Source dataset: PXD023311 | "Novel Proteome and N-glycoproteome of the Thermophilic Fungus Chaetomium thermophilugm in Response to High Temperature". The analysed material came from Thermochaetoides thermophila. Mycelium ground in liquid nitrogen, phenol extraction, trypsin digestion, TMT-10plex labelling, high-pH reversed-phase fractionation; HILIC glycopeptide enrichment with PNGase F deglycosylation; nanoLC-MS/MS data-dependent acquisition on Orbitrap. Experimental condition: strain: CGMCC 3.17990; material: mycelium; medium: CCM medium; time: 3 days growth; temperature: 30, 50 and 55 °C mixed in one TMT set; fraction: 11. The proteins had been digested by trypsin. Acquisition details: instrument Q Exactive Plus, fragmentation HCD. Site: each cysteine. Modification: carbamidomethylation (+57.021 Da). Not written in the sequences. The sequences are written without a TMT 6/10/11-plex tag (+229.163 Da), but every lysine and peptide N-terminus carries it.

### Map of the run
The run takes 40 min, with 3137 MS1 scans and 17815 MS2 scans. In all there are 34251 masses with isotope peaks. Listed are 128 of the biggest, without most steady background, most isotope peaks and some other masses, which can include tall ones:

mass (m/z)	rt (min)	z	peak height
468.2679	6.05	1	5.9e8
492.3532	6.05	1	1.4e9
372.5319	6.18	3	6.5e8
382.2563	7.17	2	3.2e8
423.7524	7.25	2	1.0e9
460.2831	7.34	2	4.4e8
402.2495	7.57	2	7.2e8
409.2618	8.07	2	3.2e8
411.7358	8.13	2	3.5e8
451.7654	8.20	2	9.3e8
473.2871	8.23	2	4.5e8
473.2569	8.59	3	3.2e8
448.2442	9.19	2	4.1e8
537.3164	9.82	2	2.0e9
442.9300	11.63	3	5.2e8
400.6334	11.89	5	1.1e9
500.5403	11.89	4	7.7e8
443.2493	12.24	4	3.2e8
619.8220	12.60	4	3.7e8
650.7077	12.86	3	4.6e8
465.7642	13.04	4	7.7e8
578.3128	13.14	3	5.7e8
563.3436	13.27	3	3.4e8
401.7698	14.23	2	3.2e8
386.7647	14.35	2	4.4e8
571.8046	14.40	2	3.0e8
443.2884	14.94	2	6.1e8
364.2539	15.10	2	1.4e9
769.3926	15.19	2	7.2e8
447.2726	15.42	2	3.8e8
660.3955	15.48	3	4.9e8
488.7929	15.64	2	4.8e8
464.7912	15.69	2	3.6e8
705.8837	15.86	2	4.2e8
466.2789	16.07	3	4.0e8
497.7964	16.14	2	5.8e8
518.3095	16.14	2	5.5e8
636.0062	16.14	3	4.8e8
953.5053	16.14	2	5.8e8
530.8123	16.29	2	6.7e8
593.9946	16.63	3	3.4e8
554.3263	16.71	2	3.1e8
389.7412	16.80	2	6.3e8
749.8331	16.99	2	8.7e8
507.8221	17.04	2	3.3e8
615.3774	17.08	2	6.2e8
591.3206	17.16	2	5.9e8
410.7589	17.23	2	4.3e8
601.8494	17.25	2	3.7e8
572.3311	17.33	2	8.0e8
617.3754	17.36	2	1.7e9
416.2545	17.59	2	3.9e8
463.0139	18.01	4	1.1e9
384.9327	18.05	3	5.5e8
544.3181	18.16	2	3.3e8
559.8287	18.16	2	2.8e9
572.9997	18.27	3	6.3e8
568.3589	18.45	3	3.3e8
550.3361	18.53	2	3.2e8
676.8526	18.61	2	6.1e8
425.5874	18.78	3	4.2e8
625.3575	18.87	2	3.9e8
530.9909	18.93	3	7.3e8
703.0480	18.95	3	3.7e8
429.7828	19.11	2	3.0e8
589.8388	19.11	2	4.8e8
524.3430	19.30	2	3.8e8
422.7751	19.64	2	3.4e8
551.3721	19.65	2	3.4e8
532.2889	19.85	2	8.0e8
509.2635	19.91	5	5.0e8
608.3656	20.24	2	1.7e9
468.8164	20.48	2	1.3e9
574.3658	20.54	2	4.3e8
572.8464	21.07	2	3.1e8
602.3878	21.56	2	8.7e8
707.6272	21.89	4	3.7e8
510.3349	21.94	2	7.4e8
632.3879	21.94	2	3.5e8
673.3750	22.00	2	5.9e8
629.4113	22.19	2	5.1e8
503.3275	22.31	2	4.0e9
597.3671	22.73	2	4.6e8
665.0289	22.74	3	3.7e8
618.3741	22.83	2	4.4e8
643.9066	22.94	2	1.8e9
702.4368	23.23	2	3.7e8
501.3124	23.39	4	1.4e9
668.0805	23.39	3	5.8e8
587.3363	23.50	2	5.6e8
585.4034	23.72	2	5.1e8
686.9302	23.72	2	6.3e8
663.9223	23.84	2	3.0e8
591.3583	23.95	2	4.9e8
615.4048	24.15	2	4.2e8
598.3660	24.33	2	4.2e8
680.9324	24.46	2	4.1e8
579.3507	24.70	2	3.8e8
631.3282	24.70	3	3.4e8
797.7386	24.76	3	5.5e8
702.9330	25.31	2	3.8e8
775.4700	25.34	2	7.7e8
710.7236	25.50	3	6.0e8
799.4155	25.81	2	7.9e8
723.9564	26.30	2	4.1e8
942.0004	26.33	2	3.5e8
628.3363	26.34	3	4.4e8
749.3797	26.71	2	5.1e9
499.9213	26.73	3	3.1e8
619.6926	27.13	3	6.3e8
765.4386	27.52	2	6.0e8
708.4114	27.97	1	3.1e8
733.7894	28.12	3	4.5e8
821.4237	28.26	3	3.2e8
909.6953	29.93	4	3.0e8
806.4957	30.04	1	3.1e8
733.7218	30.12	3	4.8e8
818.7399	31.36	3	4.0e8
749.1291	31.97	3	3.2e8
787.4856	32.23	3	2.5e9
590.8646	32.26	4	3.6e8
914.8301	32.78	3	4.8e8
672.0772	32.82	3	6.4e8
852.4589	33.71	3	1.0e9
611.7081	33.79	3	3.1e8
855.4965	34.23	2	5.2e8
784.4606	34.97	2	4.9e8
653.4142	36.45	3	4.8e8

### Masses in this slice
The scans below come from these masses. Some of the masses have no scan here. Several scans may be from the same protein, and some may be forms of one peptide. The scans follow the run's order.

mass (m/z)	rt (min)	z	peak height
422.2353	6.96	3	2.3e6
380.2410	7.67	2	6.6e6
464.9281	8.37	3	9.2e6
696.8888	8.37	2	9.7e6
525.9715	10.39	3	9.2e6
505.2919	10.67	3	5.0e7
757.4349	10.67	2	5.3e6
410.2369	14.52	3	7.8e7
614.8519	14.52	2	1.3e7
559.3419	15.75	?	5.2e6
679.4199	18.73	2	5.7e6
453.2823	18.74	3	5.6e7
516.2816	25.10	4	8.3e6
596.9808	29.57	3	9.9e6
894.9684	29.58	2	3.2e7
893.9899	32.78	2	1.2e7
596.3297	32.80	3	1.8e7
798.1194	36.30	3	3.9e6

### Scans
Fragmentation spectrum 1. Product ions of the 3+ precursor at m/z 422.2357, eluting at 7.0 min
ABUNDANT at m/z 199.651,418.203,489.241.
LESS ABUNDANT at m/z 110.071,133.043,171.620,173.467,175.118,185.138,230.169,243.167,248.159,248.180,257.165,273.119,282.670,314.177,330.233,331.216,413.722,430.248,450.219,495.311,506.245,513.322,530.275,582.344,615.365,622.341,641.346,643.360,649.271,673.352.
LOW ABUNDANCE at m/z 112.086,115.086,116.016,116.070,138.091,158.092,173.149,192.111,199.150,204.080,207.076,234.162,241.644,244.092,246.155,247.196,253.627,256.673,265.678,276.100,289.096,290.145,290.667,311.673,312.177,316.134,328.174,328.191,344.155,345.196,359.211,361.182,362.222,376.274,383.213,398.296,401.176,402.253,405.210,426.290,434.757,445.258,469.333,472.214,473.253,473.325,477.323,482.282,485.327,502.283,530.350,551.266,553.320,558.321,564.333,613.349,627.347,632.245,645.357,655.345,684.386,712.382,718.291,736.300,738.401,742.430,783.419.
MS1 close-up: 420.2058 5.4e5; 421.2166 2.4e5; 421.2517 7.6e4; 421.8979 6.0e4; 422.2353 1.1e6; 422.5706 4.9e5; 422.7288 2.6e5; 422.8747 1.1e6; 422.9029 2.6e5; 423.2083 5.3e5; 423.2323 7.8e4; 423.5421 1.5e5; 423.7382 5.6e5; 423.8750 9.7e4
Proposed peptide: Q[Deamidated]APGGAAVHAR 90%
Source protein: Putative SCP160 protein (CTHT_0044100, G0S906, Chaetomium thermophilum)
Matched peaks:
175.118 → y1 +R
246.155 → y2 +A
383.213 → y3 +H
192.111 → y3++
482.282 → y4 +V
241.644 → y4++
553.320 → y5 +A
738.401 → y8 +GGA
359.211 → b1 +Q[Deamidated]
430.248 → b2 +A
641.346 → b5 +PGG
712.382 → b6 +A
783.419 → b7 +A
158.092 → y1-NH3
331.216 → a1
402.253 → a2
613.349 → a5
684.386 → a6
110.071 → imm. H
112.086 → imm. R-NH3
230.169 → intact tag

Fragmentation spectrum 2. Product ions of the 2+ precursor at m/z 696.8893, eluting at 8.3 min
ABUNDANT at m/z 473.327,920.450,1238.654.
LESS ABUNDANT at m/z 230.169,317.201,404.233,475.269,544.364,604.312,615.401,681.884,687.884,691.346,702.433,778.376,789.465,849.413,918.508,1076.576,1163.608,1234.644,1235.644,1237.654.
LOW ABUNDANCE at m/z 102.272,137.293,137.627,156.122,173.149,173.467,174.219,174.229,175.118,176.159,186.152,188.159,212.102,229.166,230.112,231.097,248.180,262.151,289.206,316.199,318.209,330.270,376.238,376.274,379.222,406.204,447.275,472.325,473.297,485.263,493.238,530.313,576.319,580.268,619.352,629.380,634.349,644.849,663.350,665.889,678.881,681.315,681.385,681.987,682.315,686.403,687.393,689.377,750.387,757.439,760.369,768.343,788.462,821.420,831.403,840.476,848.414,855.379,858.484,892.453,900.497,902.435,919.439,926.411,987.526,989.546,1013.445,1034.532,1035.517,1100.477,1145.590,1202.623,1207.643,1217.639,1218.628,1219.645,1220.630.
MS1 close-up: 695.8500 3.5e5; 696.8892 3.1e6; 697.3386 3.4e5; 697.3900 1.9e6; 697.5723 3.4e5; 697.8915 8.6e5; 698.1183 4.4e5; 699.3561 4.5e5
Proposed peptide: SSAESSAAPK 99%
Source protein: Putative SCP160 protein (CTHT_0044100, G0S906, Chaetomium thermophilum)
Matched peaks:
376.274 → y1 +K
473.327 → y2 +P
544.364 → y3 +A
615.401 → y4 +A
702.433 → y5 +S
789.465 → y6 +S
918.508 → y7 +E
989.546 → y8 +A
1076.576 → y9 +S
317.201 → b1 +S
404.233 → b2 +S
475.269 → b3 +A
604.312 → b4 +E
691.346 → b5 +S
778.376 → b6 +S
849.413 → b7 +A
920.450 → b8 +A
900.497 → y7-H2O
760.369 → b6-H2O
831.403 → b7-H2O
902.435 → b8-H2O
289.206 → a1
376.238 → a2
447.275 → a3
576.319 → a4
663.350 → a5
821.420 → a7
892.453 → a8
687.884 → precursor-H2O++
212.102 → int SAA-H2O
230.112 → int SAA
230.169 → intact tag

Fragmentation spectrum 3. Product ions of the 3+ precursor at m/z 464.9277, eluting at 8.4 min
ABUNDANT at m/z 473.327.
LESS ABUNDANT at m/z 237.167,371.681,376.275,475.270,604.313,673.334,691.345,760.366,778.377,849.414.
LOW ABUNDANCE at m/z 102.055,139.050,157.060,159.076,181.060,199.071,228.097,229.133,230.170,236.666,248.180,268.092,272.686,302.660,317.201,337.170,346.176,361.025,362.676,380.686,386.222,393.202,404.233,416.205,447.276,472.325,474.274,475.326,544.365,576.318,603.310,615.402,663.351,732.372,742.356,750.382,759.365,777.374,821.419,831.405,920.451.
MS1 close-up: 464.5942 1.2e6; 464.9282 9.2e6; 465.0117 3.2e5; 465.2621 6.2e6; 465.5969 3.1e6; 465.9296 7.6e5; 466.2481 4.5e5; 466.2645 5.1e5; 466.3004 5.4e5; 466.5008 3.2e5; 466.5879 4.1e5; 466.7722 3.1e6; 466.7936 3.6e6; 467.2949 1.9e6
The same neutral mass as scan 2, in a different charge state and at about the same time. The peaks in common include scan 2's b5, b6, b7, b8, y1, y2, y3 and y4.
Proposed peptide: SSAESSAAPK 99%
Source protein: Putative SCP160 protein (CTHT_0044100, G0S906, Chaetomium thermophilum)
Matched peaks:
376.275 → y1 +K
473.327 → y2 +P
237.167 → y2++
544.365 → y3 +A
272.686 → y3++
615.402 → y4 +A
317.201 → b1 +S
404.233 → b2 +S
475.270 → b3 +A
604.313 → b4 +E
691.345 → b5 +S
778.377 → b6 +S
849.414 → b7 +A
920.451 → b8 +A
386.222 → b2-H2O
673.334 → b5-H2O
760.366 → b6-H2O
831.405 → b7-H2O
447.276 → a3
576.318 → a4
663.351 → a5
750.382 → a6
821.419 → a7
159.076 → int SA
102.055 → imm. E
230.170 → intact tag

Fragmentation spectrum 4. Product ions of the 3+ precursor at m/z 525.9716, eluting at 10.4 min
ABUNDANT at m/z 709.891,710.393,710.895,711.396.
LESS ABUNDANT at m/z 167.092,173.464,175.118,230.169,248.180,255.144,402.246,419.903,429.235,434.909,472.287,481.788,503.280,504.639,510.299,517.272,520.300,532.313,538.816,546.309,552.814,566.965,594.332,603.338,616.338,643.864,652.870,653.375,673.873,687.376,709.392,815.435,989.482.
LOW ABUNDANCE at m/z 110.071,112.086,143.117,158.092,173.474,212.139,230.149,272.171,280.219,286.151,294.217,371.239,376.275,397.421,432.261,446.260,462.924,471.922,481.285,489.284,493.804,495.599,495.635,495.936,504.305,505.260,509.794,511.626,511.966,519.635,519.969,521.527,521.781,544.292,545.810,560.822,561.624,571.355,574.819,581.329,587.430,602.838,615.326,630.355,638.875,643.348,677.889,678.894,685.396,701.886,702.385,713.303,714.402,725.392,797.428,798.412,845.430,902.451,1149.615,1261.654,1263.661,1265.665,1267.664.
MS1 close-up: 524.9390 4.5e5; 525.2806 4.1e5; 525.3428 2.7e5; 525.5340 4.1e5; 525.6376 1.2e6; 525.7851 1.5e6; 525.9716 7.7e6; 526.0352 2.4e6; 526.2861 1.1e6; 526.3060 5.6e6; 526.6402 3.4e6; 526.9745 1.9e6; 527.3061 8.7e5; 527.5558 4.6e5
Proposed peptide: KSGCNVTVPR 99%
Source protein: Putative SCP160 protein (CTHT_0044100, G0S906, Chaetomium thermophilum)
Matched peaks:
175.118 → y1 +R
272.171 → y2 +P
371.239 → y3 +V
472.287 → y4 +T
571.355 → y5 +V
685.396 → y6 +N
845.430 → y7 +C
902.451 → y8 +G
989.482 → y9 +S
587.430 → b1 +K
294.217 → b1++
446.260 → b4++ +SGC
503.280 → b5++ +N
552.814 → b6++ +V
603.338 → b7++ +T
652.870 → b8++ +V
158.092 → y1-NH3
255.144 → y2-NH3
594.332 → b7-H2O++
643.864 → b8-H2O++
519.969 → precursor-H2O+++
520.300 → precursor-NH3+++
112.086 → imm. R-NH3
230.169 → intact tag
653.375 → b8++ iso1

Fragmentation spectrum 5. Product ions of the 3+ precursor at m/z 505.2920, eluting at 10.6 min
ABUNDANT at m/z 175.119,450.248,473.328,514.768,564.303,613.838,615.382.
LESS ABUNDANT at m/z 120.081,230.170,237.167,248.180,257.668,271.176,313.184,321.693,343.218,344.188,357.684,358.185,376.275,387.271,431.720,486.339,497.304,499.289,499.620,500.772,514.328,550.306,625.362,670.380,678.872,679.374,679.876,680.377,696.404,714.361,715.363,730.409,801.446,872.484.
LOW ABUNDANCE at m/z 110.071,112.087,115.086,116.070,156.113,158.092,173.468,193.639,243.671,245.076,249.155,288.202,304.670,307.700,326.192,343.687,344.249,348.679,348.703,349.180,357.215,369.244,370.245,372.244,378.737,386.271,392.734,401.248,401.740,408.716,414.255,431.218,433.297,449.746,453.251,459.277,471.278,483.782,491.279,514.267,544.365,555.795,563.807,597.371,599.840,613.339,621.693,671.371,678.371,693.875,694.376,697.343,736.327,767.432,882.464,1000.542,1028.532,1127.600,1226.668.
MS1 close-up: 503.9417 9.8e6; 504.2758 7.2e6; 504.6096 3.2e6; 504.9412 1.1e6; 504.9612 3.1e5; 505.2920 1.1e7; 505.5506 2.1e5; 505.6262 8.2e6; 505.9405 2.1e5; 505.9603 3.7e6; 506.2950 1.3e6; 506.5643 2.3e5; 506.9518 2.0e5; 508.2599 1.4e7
Proposed peptide: RQQAADEVVIR 99%
Source protein: Putative SCP160 protein (CTHT_0044100, G0S906, Chaetomium thermophilum)
Matched peaks:
175.119 → y1 +R
288.202 → y2 +I
387.271 → y3 +V
486.339 → y4 +V
243.671 → y4++
615.382 → y5 +E
730.409 → y6 +D
801.446 → y7 +A
872.484 → y8 +A
1000.542 → y9 +Q
500.772 → y9++
386.271 → b1 +R
193.639 → b1++
514.328 → b2 +Q
257.668 → b2++
357.215 → b4++ +QA
392.734 → b5++ +A
450.248 → b6++ +D
1028.532 → b7 +E
514.768 → b7++
1127.600 → b8 +V
564.303 → b8++
1226.668 → b9 +V
613.838 → b9++
670.380 → b10++ +I
158.092 → y1-NH3
271.176 → y2-NH3
370.245 → y3-NH3
597.371 → y5-H2O
497.304 → b2-NH3
249.155 → b2-NH3++
625.362 → b3-NH3
313.184 → b3-NH3++
696.404 → b4-NH3
348.703 → b4-NH3++
767.432 → b5-NH3
882.464 → b6-NH3
555.795 → b8-NH3++
499.289 → precursor-H2O+++
499.620 → precursor-NH3+++
245.076 → int DE
112.087 → imm. R-NH3
230.170 → intact tag

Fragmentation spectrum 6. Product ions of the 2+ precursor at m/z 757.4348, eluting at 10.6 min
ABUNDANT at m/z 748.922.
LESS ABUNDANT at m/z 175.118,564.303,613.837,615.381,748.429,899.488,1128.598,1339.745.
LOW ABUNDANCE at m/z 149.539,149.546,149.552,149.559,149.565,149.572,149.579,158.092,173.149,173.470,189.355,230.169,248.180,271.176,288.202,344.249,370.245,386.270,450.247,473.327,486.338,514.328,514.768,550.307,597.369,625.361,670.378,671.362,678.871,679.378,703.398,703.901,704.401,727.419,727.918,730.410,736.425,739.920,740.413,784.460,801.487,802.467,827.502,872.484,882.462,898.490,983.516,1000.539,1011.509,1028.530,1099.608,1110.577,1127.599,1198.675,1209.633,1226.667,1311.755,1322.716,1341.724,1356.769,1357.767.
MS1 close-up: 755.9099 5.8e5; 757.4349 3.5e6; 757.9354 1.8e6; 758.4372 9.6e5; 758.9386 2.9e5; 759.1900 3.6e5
Same neutral mass as scan 5, at another charge and at about the same time. The peaks in common include scan 5's b10++, y1, y2, y4, y5, y6, y8 and y9.
Proposed peptide: RQQAADEVVIR 99%
Source protein: Putative SCP160 protein (CTHT_0044100, G0S906, Chaetomium thermophilum)
Matched peaks:
175.118 → y1 +R
288.202 → y2 +I
486.338 → y4 +VV
615.381 → y5 +E
730.410 → y6 +D
872.484 → y8 +AA
1000.539 → y9 +Q
1128.598 → y10 +Q
386.270 → b1 +R
514.328 → b2 +Q
784.460 → b5 +QAA
899.488 → b6 +D
450.247 → b6++
1028.530 → b7 +E
514.768 → b7++
1127.599 → b8 +V
564.303 → b8++
1226.667 → b9 +V
613.837 → b9++
1339.745 → b10 +I
670.378 → b10++
158.092 → y1-NH3
271.176 → y2-NH3
370.245 → y3-NH3
597.369 → y5-H2O
983.516 → y9-NH3
625.361 → b3-NH3
882.462 → b6-NH3
1011.509 → b7-NH3
1110.577 → b8-NH3
1209.633 → b9-NH3
1322.716 → b10-NH3
1099.608 → a8
1198.675 → a9
1311.755 → a10
748.429 → precursor-H2O++
748.922 → precursor-NH3++
230.169 → intact tag

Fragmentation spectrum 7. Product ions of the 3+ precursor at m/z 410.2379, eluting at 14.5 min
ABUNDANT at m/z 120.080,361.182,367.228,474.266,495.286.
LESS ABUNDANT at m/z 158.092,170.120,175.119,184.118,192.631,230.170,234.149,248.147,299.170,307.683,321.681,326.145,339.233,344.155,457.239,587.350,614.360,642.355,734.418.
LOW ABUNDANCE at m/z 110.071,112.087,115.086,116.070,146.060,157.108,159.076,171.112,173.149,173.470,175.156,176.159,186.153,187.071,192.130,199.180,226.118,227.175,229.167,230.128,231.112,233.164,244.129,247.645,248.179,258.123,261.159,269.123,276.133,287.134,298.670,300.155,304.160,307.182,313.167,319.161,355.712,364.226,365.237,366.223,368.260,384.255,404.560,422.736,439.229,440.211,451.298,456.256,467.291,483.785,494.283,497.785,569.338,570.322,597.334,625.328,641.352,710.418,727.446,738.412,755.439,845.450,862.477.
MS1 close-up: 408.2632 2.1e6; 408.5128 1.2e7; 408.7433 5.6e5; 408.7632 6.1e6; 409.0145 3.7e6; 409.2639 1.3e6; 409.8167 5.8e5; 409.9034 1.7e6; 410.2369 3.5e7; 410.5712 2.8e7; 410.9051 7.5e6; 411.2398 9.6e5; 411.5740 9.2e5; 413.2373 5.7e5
Proposed peptide: HQFIIGER 99%
Source protein: Putative SCP160 protein (CTHT_0044100, G0S906, Chaetomium thermophilum)
Matched peaks:
175.119 → y1 +R
304.160 → y2 +E
361.182 → y3 +G
474.266 → y4 +I
587.350 → y5 +I
734.418 → y6 +F
862.477 → y7 +Q
367.228 → b1 +H
184.118 → b1++
495.286 → b2 +Q
248.147 → b2++
642.355 → b3 +F
321.681 → b3++
755.439 → b4 +I
157.108 → y1-H2O
158.092 → y1-NH3
287.134 → y2-NH3
344.155 → y3-NH3
456.256 → y4-H2O
457.239 → y4-NH3
569.338 → y5-H2O
570.322 → y5-NH3
845.450 → y7-NH3
422.736 → y7-H2O++
625.328 → b3-NH3
313.167 → b3-NH3++
738.412 → b4-NH3
339.233 → a1
467.291 → a2
614.360 → a3
727.446 → a4
404.560 → precursor-NH3+++
159.076 → int GE-CO
171.112 → int IG
187.071 → int GE
199.180 → int II-CO
227.175 → int II
233.164 → int FI-CO
261.159 → int FI
276.133 → int QF
300.155 → int IGE
110.071 → imm. H
112.087 → imm. R-NH3
120.080 → imm. F
230.170 → intact tag

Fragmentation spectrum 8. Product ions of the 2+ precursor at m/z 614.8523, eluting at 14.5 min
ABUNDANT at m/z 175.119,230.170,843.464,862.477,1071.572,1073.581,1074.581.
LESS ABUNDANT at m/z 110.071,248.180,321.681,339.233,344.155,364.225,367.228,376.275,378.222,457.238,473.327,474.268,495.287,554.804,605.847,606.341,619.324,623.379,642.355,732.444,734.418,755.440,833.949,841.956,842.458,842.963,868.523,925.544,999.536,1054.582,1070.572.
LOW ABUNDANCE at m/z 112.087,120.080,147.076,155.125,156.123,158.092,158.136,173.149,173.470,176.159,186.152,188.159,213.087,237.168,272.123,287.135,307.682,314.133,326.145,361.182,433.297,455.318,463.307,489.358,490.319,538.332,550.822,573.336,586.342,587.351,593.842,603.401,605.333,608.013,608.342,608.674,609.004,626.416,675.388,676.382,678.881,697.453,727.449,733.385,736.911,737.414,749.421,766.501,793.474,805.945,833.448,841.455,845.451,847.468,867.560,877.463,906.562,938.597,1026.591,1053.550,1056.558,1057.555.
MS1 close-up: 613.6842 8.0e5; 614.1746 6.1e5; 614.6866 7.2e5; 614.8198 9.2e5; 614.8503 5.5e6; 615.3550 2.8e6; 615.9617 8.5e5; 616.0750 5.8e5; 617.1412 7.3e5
Same neutral mass as scan 7, in a different charge state and at about the same time. Shared peaks include scan 7's b3, b4, y1, y3, y4, y5, y6 and y7.
Proposed peptide: HQFIIGER 99%
Source protein: Putative SCP160 protein (CTHT_0044100, G0S906, Chaetomium thermophilum)
Matched peaks:
175.119 → y1 +R
361.182 → y3 +GE
474.268 → y4 +I
587.351 → y5 +I
734.418 → y6 +F
862.477 → y7 +Q
367.228 → b1 +H
495.287 → b2 +Q
642.355 → b3 +F
755.440 → b4 +I
378.222 → b4++
868.523 → b5 +I
925.544 → b6 +G
1054.582 → b7 +E
158.092 → y1-NH3
287.135 → y2-NH3
344.155 → y3-NH3
457.238 → y4-NH3
845.451 → y7-NH3
339.233 → a1
727.449 → a4
1026.591 → a7
605.847 → precursor-H2O++
606.341 → precursor-NH3++
110.071 → imm. H
112.087 → imm. R-NH3
120.080 → imm. F
230.170 → intact tag

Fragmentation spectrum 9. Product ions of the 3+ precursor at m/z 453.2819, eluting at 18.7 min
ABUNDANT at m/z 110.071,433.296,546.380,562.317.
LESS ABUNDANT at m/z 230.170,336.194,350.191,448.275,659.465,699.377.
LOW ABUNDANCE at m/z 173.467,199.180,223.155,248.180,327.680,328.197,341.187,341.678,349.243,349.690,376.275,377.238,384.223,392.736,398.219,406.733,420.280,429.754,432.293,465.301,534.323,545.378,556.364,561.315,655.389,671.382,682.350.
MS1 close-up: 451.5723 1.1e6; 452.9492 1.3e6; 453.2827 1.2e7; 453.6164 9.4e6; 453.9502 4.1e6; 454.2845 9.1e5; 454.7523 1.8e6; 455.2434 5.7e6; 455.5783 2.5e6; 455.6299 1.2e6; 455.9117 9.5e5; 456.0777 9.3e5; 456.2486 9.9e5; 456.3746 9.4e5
Proposed peptide: FANHLIGK 99%
Source protein: Putative SCP160 protein (CTHT_0044100, G0S906, Chaetomium thermophilum)
Matched peaks:
376.275 → y1 +K
433.296 → y2 +G
546.380 → y3 +I
659.465 → y4 +L
377.238 → b1 +F
448.275 → b2 +A
562.317 → b3 +N
699.377 → b4 +H
350.191 → b4++
406.733 → b5++ +L
682.350 → b4-NH3
341.187 → b4-H2O++
341.678 → b4-NH3++
398.219 → b5-NH3++
349.243 → a1
420.280 → a2
534.323 → a3
671.382 → a4
110.071 → imm. H
230.170 → intact tag

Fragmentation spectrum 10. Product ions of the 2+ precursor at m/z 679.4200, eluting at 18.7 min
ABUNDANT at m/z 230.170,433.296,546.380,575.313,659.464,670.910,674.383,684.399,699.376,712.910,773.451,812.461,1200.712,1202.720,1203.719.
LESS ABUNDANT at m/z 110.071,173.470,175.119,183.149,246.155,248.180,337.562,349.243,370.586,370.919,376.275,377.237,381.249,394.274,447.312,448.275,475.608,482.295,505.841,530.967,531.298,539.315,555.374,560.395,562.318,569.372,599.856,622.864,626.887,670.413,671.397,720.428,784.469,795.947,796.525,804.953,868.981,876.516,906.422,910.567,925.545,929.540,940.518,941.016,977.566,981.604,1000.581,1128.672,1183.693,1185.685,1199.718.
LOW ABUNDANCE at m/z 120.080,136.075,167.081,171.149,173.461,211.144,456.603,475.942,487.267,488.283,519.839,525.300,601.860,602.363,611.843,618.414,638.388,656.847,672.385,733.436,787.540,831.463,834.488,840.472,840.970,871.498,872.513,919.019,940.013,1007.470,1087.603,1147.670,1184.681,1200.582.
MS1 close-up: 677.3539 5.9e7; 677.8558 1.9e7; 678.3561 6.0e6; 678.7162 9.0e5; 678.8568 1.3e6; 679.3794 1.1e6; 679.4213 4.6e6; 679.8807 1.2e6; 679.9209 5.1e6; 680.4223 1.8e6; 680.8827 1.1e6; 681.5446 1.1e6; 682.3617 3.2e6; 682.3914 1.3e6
Same neutral mass as scan 9, at another charge and at about the same time. The peaks in common include scan 9's b1, b2, b3, b4, y1, y2, y3 and y4.
Proposed peptide: FANHLIGK 99%
Source protein: Putative SCP160 protein (CTHT_0044100, G0S906, Chaetomium thermophilum)
Matched peaks:
376.275 → y1 +K
433.296 → y2 +G
546.380 → y3 +I
659.464 → y4 +L
796.525 → y5 +H
910.567 → y6 +N
981.604 → y7 +A
377.237 → b1 +F
448.275 → b2 +A
562.318 → b3 +N
699.376 → b4 +H
812.461 → b5 +L
925.545 → b6 +I
349.243 → a1
784.469 → a5
670.413 → precursor-H2O++
670.910 → precursor-NH3++
110.071 → imm. H
120.080 → imm. F
230.170 → intact tag

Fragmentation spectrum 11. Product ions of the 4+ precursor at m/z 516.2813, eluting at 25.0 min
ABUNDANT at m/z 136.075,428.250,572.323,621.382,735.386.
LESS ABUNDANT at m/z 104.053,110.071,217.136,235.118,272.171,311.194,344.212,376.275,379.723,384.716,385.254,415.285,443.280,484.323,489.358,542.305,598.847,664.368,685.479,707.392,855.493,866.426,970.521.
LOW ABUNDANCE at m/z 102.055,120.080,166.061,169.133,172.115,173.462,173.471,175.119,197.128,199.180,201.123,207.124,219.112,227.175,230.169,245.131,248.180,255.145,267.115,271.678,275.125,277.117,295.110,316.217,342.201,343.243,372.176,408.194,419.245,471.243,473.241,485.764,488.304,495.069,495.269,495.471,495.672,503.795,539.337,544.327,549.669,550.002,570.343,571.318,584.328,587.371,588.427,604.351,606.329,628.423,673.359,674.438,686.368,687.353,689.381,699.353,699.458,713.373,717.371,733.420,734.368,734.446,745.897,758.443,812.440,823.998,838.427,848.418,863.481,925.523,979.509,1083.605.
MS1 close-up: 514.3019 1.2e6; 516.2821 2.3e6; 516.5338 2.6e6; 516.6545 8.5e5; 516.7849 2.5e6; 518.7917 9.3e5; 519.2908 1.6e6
Proposed peptide: NVEYMLLDPHHVLPR 99%
Source protein: Putative SCP160 protein (CTHT_0044100, G0S906, Chaetomium thermophilum)
Matched peaks:
175.119 → y1 +R
272.171 → y2 +P
385.254 → y3 +L
484.323 → y4 +V
621.382 → y5 +H
311.194 → y5++
758.443 → y6 +H
379.723 → y6++
855.493 → y7 +P
428.250 → y7++
970.521 → y8 +D
485.764 → y8++
1083.605 → y9 +L
542.305 → y9++
598.847 → y10++ +L
664.368 → y11++ +M
745.897 → y12++ +Y
344.212 → b1 +N
443.280 → b2 +V
572.323 → b3 +E
735.386 → b4 +Y
866.426 → b5 +M
979.509 → b6 +L
255.145 → y2-NH3
604.351 → y5-NH3
717.371 → b4-H2O
848.418 → b5-H2O
316.217 → a1
415.285 → a2
544.327 → a3
707.392 → a4
838.427 → a5
199.180 → int LL-CO
207.124 → int PH-CO
217.136 → int ML-CO
227.175 → int LL
235.118 → int PH
245.131 → int ML
267.115 → int YM-CO
275.125 → int HH
295.110 → int YM
342.201 → int LLD
372.176 → int PHH
408.194 → int YML
471.243 → int PHHV
473.241 → int MLLD
584.328 → int PHHVL
102.055 → imm. E
104.053 → imm. M
110.071 → imm. H
136.075 → imm. Y
230.169 → intact tag

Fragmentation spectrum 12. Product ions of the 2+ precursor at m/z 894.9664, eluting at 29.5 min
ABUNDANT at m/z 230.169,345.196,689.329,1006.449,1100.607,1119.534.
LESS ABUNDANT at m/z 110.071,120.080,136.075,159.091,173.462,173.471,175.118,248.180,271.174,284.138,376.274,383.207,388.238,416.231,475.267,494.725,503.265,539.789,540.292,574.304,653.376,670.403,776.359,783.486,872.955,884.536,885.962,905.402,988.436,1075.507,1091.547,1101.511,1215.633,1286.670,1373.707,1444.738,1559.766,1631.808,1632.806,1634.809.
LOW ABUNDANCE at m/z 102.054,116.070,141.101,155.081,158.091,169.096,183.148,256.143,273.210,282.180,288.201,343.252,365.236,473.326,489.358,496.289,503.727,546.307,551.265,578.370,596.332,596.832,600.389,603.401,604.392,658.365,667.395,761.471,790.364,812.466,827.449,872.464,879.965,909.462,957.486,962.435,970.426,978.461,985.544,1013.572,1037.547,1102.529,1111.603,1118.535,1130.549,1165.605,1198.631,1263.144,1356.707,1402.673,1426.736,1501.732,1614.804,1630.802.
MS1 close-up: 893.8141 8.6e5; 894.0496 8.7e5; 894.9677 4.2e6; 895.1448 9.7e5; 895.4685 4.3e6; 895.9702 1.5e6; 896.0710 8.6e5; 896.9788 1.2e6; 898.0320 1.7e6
Proposed peptide: DASADSETIPWVLR 99%
Source protein: Putative SCP160 protein (CTHT_0044100, G0S906, Chaetomium thermophilum)
Matched peaks:
175.118 → y1 +R
288.201 → y2 +L
670.403 → y5 +PWV
783.486 → y6 +I
884.536 → y7 +T
1013.572 → y8 +E
1100.607 → y9 +S
1215.633 → y10 +D
1286.670 → y11 +A
1373.707 → y12 +S
1444.738 → y13 +A
345.196 → b1 +D
416.231 → b2 +A
503.265 → b3 +S
574.304 → b4 +A
689.329 → b5 +D
776.359 → b6 +S
905.402 → b7 +E
1006.449 → b8 +T
1119.534 → b9 +I
1402.673 → b11 +PW
1501.732 → b12 +V
1614.804 → b13 +L
158.091 → y1-NH3
271.174 → y2-NH3
653.376 → y5-NH3
1426.736 → y13-H2O
988.436 → b8-H2O
388.238 → a2
475.267 → a3
546.307 → a4
978.461 → a8
885.962 → precursor-H2O++
256.143 → int PW-CO
284.138 → int PW
383.207 → int PWV
496.289 → int IPWV
102.054 → imm. E
159.091 → imm. W
230.169 → intact tag

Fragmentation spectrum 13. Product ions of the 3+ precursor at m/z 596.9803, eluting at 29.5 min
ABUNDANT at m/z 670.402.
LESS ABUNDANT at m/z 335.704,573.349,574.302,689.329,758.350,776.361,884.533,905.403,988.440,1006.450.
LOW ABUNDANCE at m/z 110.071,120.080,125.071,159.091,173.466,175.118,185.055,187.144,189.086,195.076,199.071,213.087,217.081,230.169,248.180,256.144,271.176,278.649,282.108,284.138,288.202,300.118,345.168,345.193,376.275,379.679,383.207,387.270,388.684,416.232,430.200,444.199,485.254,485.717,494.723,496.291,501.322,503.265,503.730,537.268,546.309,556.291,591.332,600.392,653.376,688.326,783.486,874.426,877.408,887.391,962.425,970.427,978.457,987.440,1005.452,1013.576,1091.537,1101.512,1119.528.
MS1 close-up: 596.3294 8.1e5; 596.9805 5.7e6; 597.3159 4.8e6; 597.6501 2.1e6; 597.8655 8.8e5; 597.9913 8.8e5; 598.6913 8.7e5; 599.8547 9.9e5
The same neutral mass as scan 12, in a different charge state and at about the same time. Recurring here: scan 12's b8, b9, y1, y2, y5, y6, y7 and y8.
Proposed peptide: DASADSETIPWVLR 99%
Source protein: Putative SCP160 protein (CTHT_0044100, G0S906, Chaetomium thermophilum)
Matched peaks:
175.118 → y1 +R
288.202 → y2 +L
387.270 → y3 +V
573.349 → y4 +W
670.402 → y5 +P
335.704 → y5++
783.486 → y6 +I
884.533 → y7 +T
1013.576 → y8 +E
345.193 → b1 +D
416.232 → b2 +A
503.265 → b3 +S
574.302 → b4 +A
689.329 → b5 +D
776.361 → b6 +S
905.403 → b7 +E
1006.450 → b8 +T
1119.528 → b9 +I
271.176 → y2-NH3
653.376 → y5-NH3
485.254 → b3-H2O
556.291 → b4-H2O
758.350 → b6-H2O
887.391 → b7-H2O
988.440 → b8-H2O
546.309 → a4
877.408 → a7
978.457 → a8
1091.537 → a9
189.086 → int SE-CO
199.071 → int SE-H2O
217.081 → int SE
256.144 → int PW-CO
284.138 → int PW
383.207 → int PWV
496.291 → int IPWV
159.091 → imm. W
230.169 → intact tag

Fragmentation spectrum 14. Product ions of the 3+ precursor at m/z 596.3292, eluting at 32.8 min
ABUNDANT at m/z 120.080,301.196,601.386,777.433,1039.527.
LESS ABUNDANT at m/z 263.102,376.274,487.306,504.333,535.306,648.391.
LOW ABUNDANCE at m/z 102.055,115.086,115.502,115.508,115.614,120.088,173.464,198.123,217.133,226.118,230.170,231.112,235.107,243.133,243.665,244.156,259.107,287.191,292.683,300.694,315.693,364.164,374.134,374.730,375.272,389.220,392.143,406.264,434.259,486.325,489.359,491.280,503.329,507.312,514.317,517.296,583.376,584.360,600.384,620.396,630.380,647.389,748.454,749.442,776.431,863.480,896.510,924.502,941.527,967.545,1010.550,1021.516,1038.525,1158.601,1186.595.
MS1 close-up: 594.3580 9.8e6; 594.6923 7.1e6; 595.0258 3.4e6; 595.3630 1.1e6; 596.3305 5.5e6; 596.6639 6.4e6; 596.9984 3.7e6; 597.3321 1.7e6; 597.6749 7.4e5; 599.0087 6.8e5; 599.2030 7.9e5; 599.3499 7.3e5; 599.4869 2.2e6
Proposed peptide: GFTLEFDFPQK 99%
Source protein: Putative SCP160 protein (CTHT_0044100, G0S906, Chaetomium thermophilum)
Matched peaks:
376.274 → y1 +K
504.333 → y2 +Q
601.386 → y3 +P
301.196 → y3++
748.454 → y4 +F
374.730 → y4++
863.480 → y5 +D
1010.550 → y6 +F
287.191 → b1 +G
434.259 → b2 +F
535.306 → b3 +T
648.391 → b4 +L
777.433 → b5 +E
924.502 → b6 +F
1039.527 → b7 +D
1186.595 → b8 +F
486.325 → y2-H2O
487.306 → y2-NH3
244.156 → y2-NH3++
583.376 → y3-H2O
584.360 → y3-NH3
292.683 → y3-NH3++
517.296 → b3-H2O
630.380 → b4-H2O
1021.516 → b7-H2O
406.264 → a2
507.312 → a3
620.396 → a4
749.442 → a5
896.510 → a6
1158.601 → a8
198.123 → int PQ-CO
226.118 → int PQ
235.107 → int FD-CO
243.133 → int LE
263.102 → int FD
374.134 → int EFD-H2O
392.143 → int EFD
102.055 → imm. E
120.080 → imm. F
230.170 → intact tag

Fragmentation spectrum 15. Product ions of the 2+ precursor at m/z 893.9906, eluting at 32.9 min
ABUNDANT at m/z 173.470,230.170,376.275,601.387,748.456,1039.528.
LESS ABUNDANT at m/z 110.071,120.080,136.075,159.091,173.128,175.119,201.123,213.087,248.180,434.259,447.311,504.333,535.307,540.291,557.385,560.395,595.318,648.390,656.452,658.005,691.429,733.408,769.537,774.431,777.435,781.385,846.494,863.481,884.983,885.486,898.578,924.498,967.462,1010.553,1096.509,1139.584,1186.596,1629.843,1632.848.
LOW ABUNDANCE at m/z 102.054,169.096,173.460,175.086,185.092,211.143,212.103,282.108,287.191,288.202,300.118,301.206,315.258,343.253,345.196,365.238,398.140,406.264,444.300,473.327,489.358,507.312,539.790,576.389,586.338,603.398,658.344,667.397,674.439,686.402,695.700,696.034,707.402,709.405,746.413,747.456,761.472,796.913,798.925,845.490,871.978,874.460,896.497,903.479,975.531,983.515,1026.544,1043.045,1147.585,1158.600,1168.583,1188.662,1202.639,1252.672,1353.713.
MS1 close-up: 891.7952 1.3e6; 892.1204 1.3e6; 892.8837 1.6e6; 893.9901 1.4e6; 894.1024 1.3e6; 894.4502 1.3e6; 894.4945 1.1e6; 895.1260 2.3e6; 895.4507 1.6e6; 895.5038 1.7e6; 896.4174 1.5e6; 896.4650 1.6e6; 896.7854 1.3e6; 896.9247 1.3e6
Same neutral mass as scan 14, in a different charge state and at about the same time. The peaks in common include that scan's b7, b8, y1, y2, y3, y4, y5 and y6.
Proposed peptide: GFTLEFDFPQK 99%
Source protein: Putative SCP160 protein (CTHT_0044100, G0S906, Chaetomium thermophilum)
Matched peaks:
376.275 → y1 +K
504.333 → y2 +Q
601.387 → y3 +P
748.456 → y4 +F
863.481 → y5 +D
1010.553 → y6 +F
1139.584 → y7 +E
1252.672 → y8 +L
1353.713 → y9 +T
287.191 → b1 +G
434.259 → b2 +F
535.307 → b3 +T
648.390 → b4 +L
777.435 → b5 +E
924.498 → b6 +F
1039.528 → b7 +D
1186.596 → b8 +F
1168.583 → b8-H2O
406.264 → a2
507.312 → a3
1158.600 → a8
884.983 → precursor-H2O++
102.054 → imm. E
120.080 → imm. F
230.170 → intact tag
885.486 → precursor-H2O++ iso1

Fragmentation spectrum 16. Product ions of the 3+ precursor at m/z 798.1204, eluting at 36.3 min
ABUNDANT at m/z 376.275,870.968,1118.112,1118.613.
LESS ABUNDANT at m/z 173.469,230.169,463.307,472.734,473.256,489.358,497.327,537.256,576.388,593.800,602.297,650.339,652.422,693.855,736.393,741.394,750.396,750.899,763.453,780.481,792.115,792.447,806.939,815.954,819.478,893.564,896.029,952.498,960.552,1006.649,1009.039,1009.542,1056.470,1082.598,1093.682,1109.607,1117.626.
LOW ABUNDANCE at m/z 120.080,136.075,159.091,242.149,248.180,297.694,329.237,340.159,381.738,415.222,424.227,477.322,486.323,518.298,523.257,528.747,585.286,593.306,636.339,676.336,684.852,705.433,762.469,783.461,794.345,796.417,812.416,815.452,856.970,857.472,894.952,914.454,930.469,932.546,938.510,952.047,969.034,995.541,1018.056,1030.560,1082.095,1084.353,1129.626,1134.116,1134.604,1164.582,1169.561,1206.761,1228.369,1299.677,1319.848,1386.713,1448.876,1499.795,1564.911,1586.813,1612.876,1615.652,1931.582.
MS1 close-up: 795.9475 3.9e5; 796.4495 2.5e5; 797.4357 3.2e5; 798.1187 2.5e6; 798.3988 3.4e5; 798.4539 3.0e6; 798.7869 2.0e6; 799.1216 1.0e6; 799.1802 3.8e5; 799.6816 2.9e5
Proposed peptide: GADEARDELLSLLQYLK 99%
Source protein: Putative SCP160 protein (CTHT_0044100, G0S906, Chaetomium thermophilum)
Matched peaks:
376.275 → y1 +K
489.358 → y2 +L
652.422 → y3 +Y
780.481 → y4 +Q
893.564 → y5 +L
1006.649 → y6 +L
1093.682 → y7 +S
1206.761 → y8 +L
1319.848 → y9 +L
1448.876 → y10 +E
896.029 → y13++ +ARD
960.552 → y14++ +E
1018.056 → y15++ +D
473.256 → b3 +GAD
602.297 → b4 +E
415.222 → b6++ +AR
472.734 → b7++ +D
537.256 → b8++ +E
593.800 → b9++ +L
1299.677 → b10 +L
650.339 → b10++
1386.713 → b11 +S
693.855 → b11++
1499.795 → b12 +L
750.396 → b12++
1612.876 → b13 +L
806.939 → b13++
870.968 → b14++ +Q
952.498 → b15++ +Y
1009.039 → b16++ +L
762.469 → y4-H2O
763.453 → y4-NH3
952.047 → y14-NH3++
1009.542 → y15-NH3++
812.416 → b6-NH3
1056.470 → b8-NH3
528.747 → b8-NH3++
1169.561 → b9-NH3
585.286 → b9-NH3++
684.852 → b11-H2O++
741.394 → b12-H2O++
792.115 → precursor-H2O+++
792.447 → precursor-NH3+++
242.149 → int LQ
518.298 → int LLQY
136.075 → imm. Y
230.169 → intact tag
750.899 → b12++ iso1

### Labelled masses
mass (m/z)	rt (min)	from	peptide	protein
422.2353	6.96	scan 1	Q[Deamidated]APGGAAVHAR	Putative SCP160 protein (G0S906)
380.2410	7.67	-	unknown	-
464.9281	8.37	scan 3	SSAESSAAPK	Putative SCP160 protein (G0S906)
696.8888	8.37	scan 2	SSAESSAAPK	Putative SCP160 protein (G0S906)
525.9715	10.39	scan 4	KSGCNVTVPR	Putative SCP160 protein (G0S906)
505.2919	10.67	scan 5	RQQAADEVVIR	Putative SCP160 protein (G0S906)
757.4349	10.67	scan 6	RQQAADEVVIR	Putative SCP160 protein (G0S906)
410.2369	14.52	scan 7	HQFIIGER	Putative SCP160 protein (G0S906)
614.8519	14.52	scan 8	HQFIIGER	Putative SCP160 protein (G0S906)
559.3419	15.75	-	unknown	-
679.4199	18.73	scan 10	FANHLIGK	Putative SCP160 protein (G0S906)
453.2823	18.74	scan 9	FANHLIGK	Putative SCP160 protein (G0S906)
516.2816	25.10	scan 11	NVEYMLLDPHHVLPR	Putative SCP160 protein (G0S906)
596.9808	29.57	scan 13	DASADSETIPWVLR	Putative SCP160 protein (G0S906)
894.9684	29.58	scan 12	DASADSETIPWVLR	Putative SCP160 protein (G0S906)
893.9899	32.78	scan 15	GFTLEFDFPQK	Putative SCP160 protein (G0S906)
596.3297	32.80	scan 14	GFTLEFDFPQK	Putative SCP160 protein (G0S906)
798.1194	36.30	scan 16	GADEARDELLSLLQYLK	Putative SCP160 protein (G0S906)

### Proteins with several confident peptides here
- Scans 1, 2, 3, 4, 5, 6, 7, 8, 9, 10, 11, 12, 13, 14, 15 and 16: 10 peptides of Putative SCP160 protein (CTHT_0044100, G0S906, Chaetomium thermophilum). These scans cover residues 53-62, 138-152, 394-401, 463-473, 700-718, 826-836, 841-857, 1164-1177 and 1232-1241 of its 1279 residues.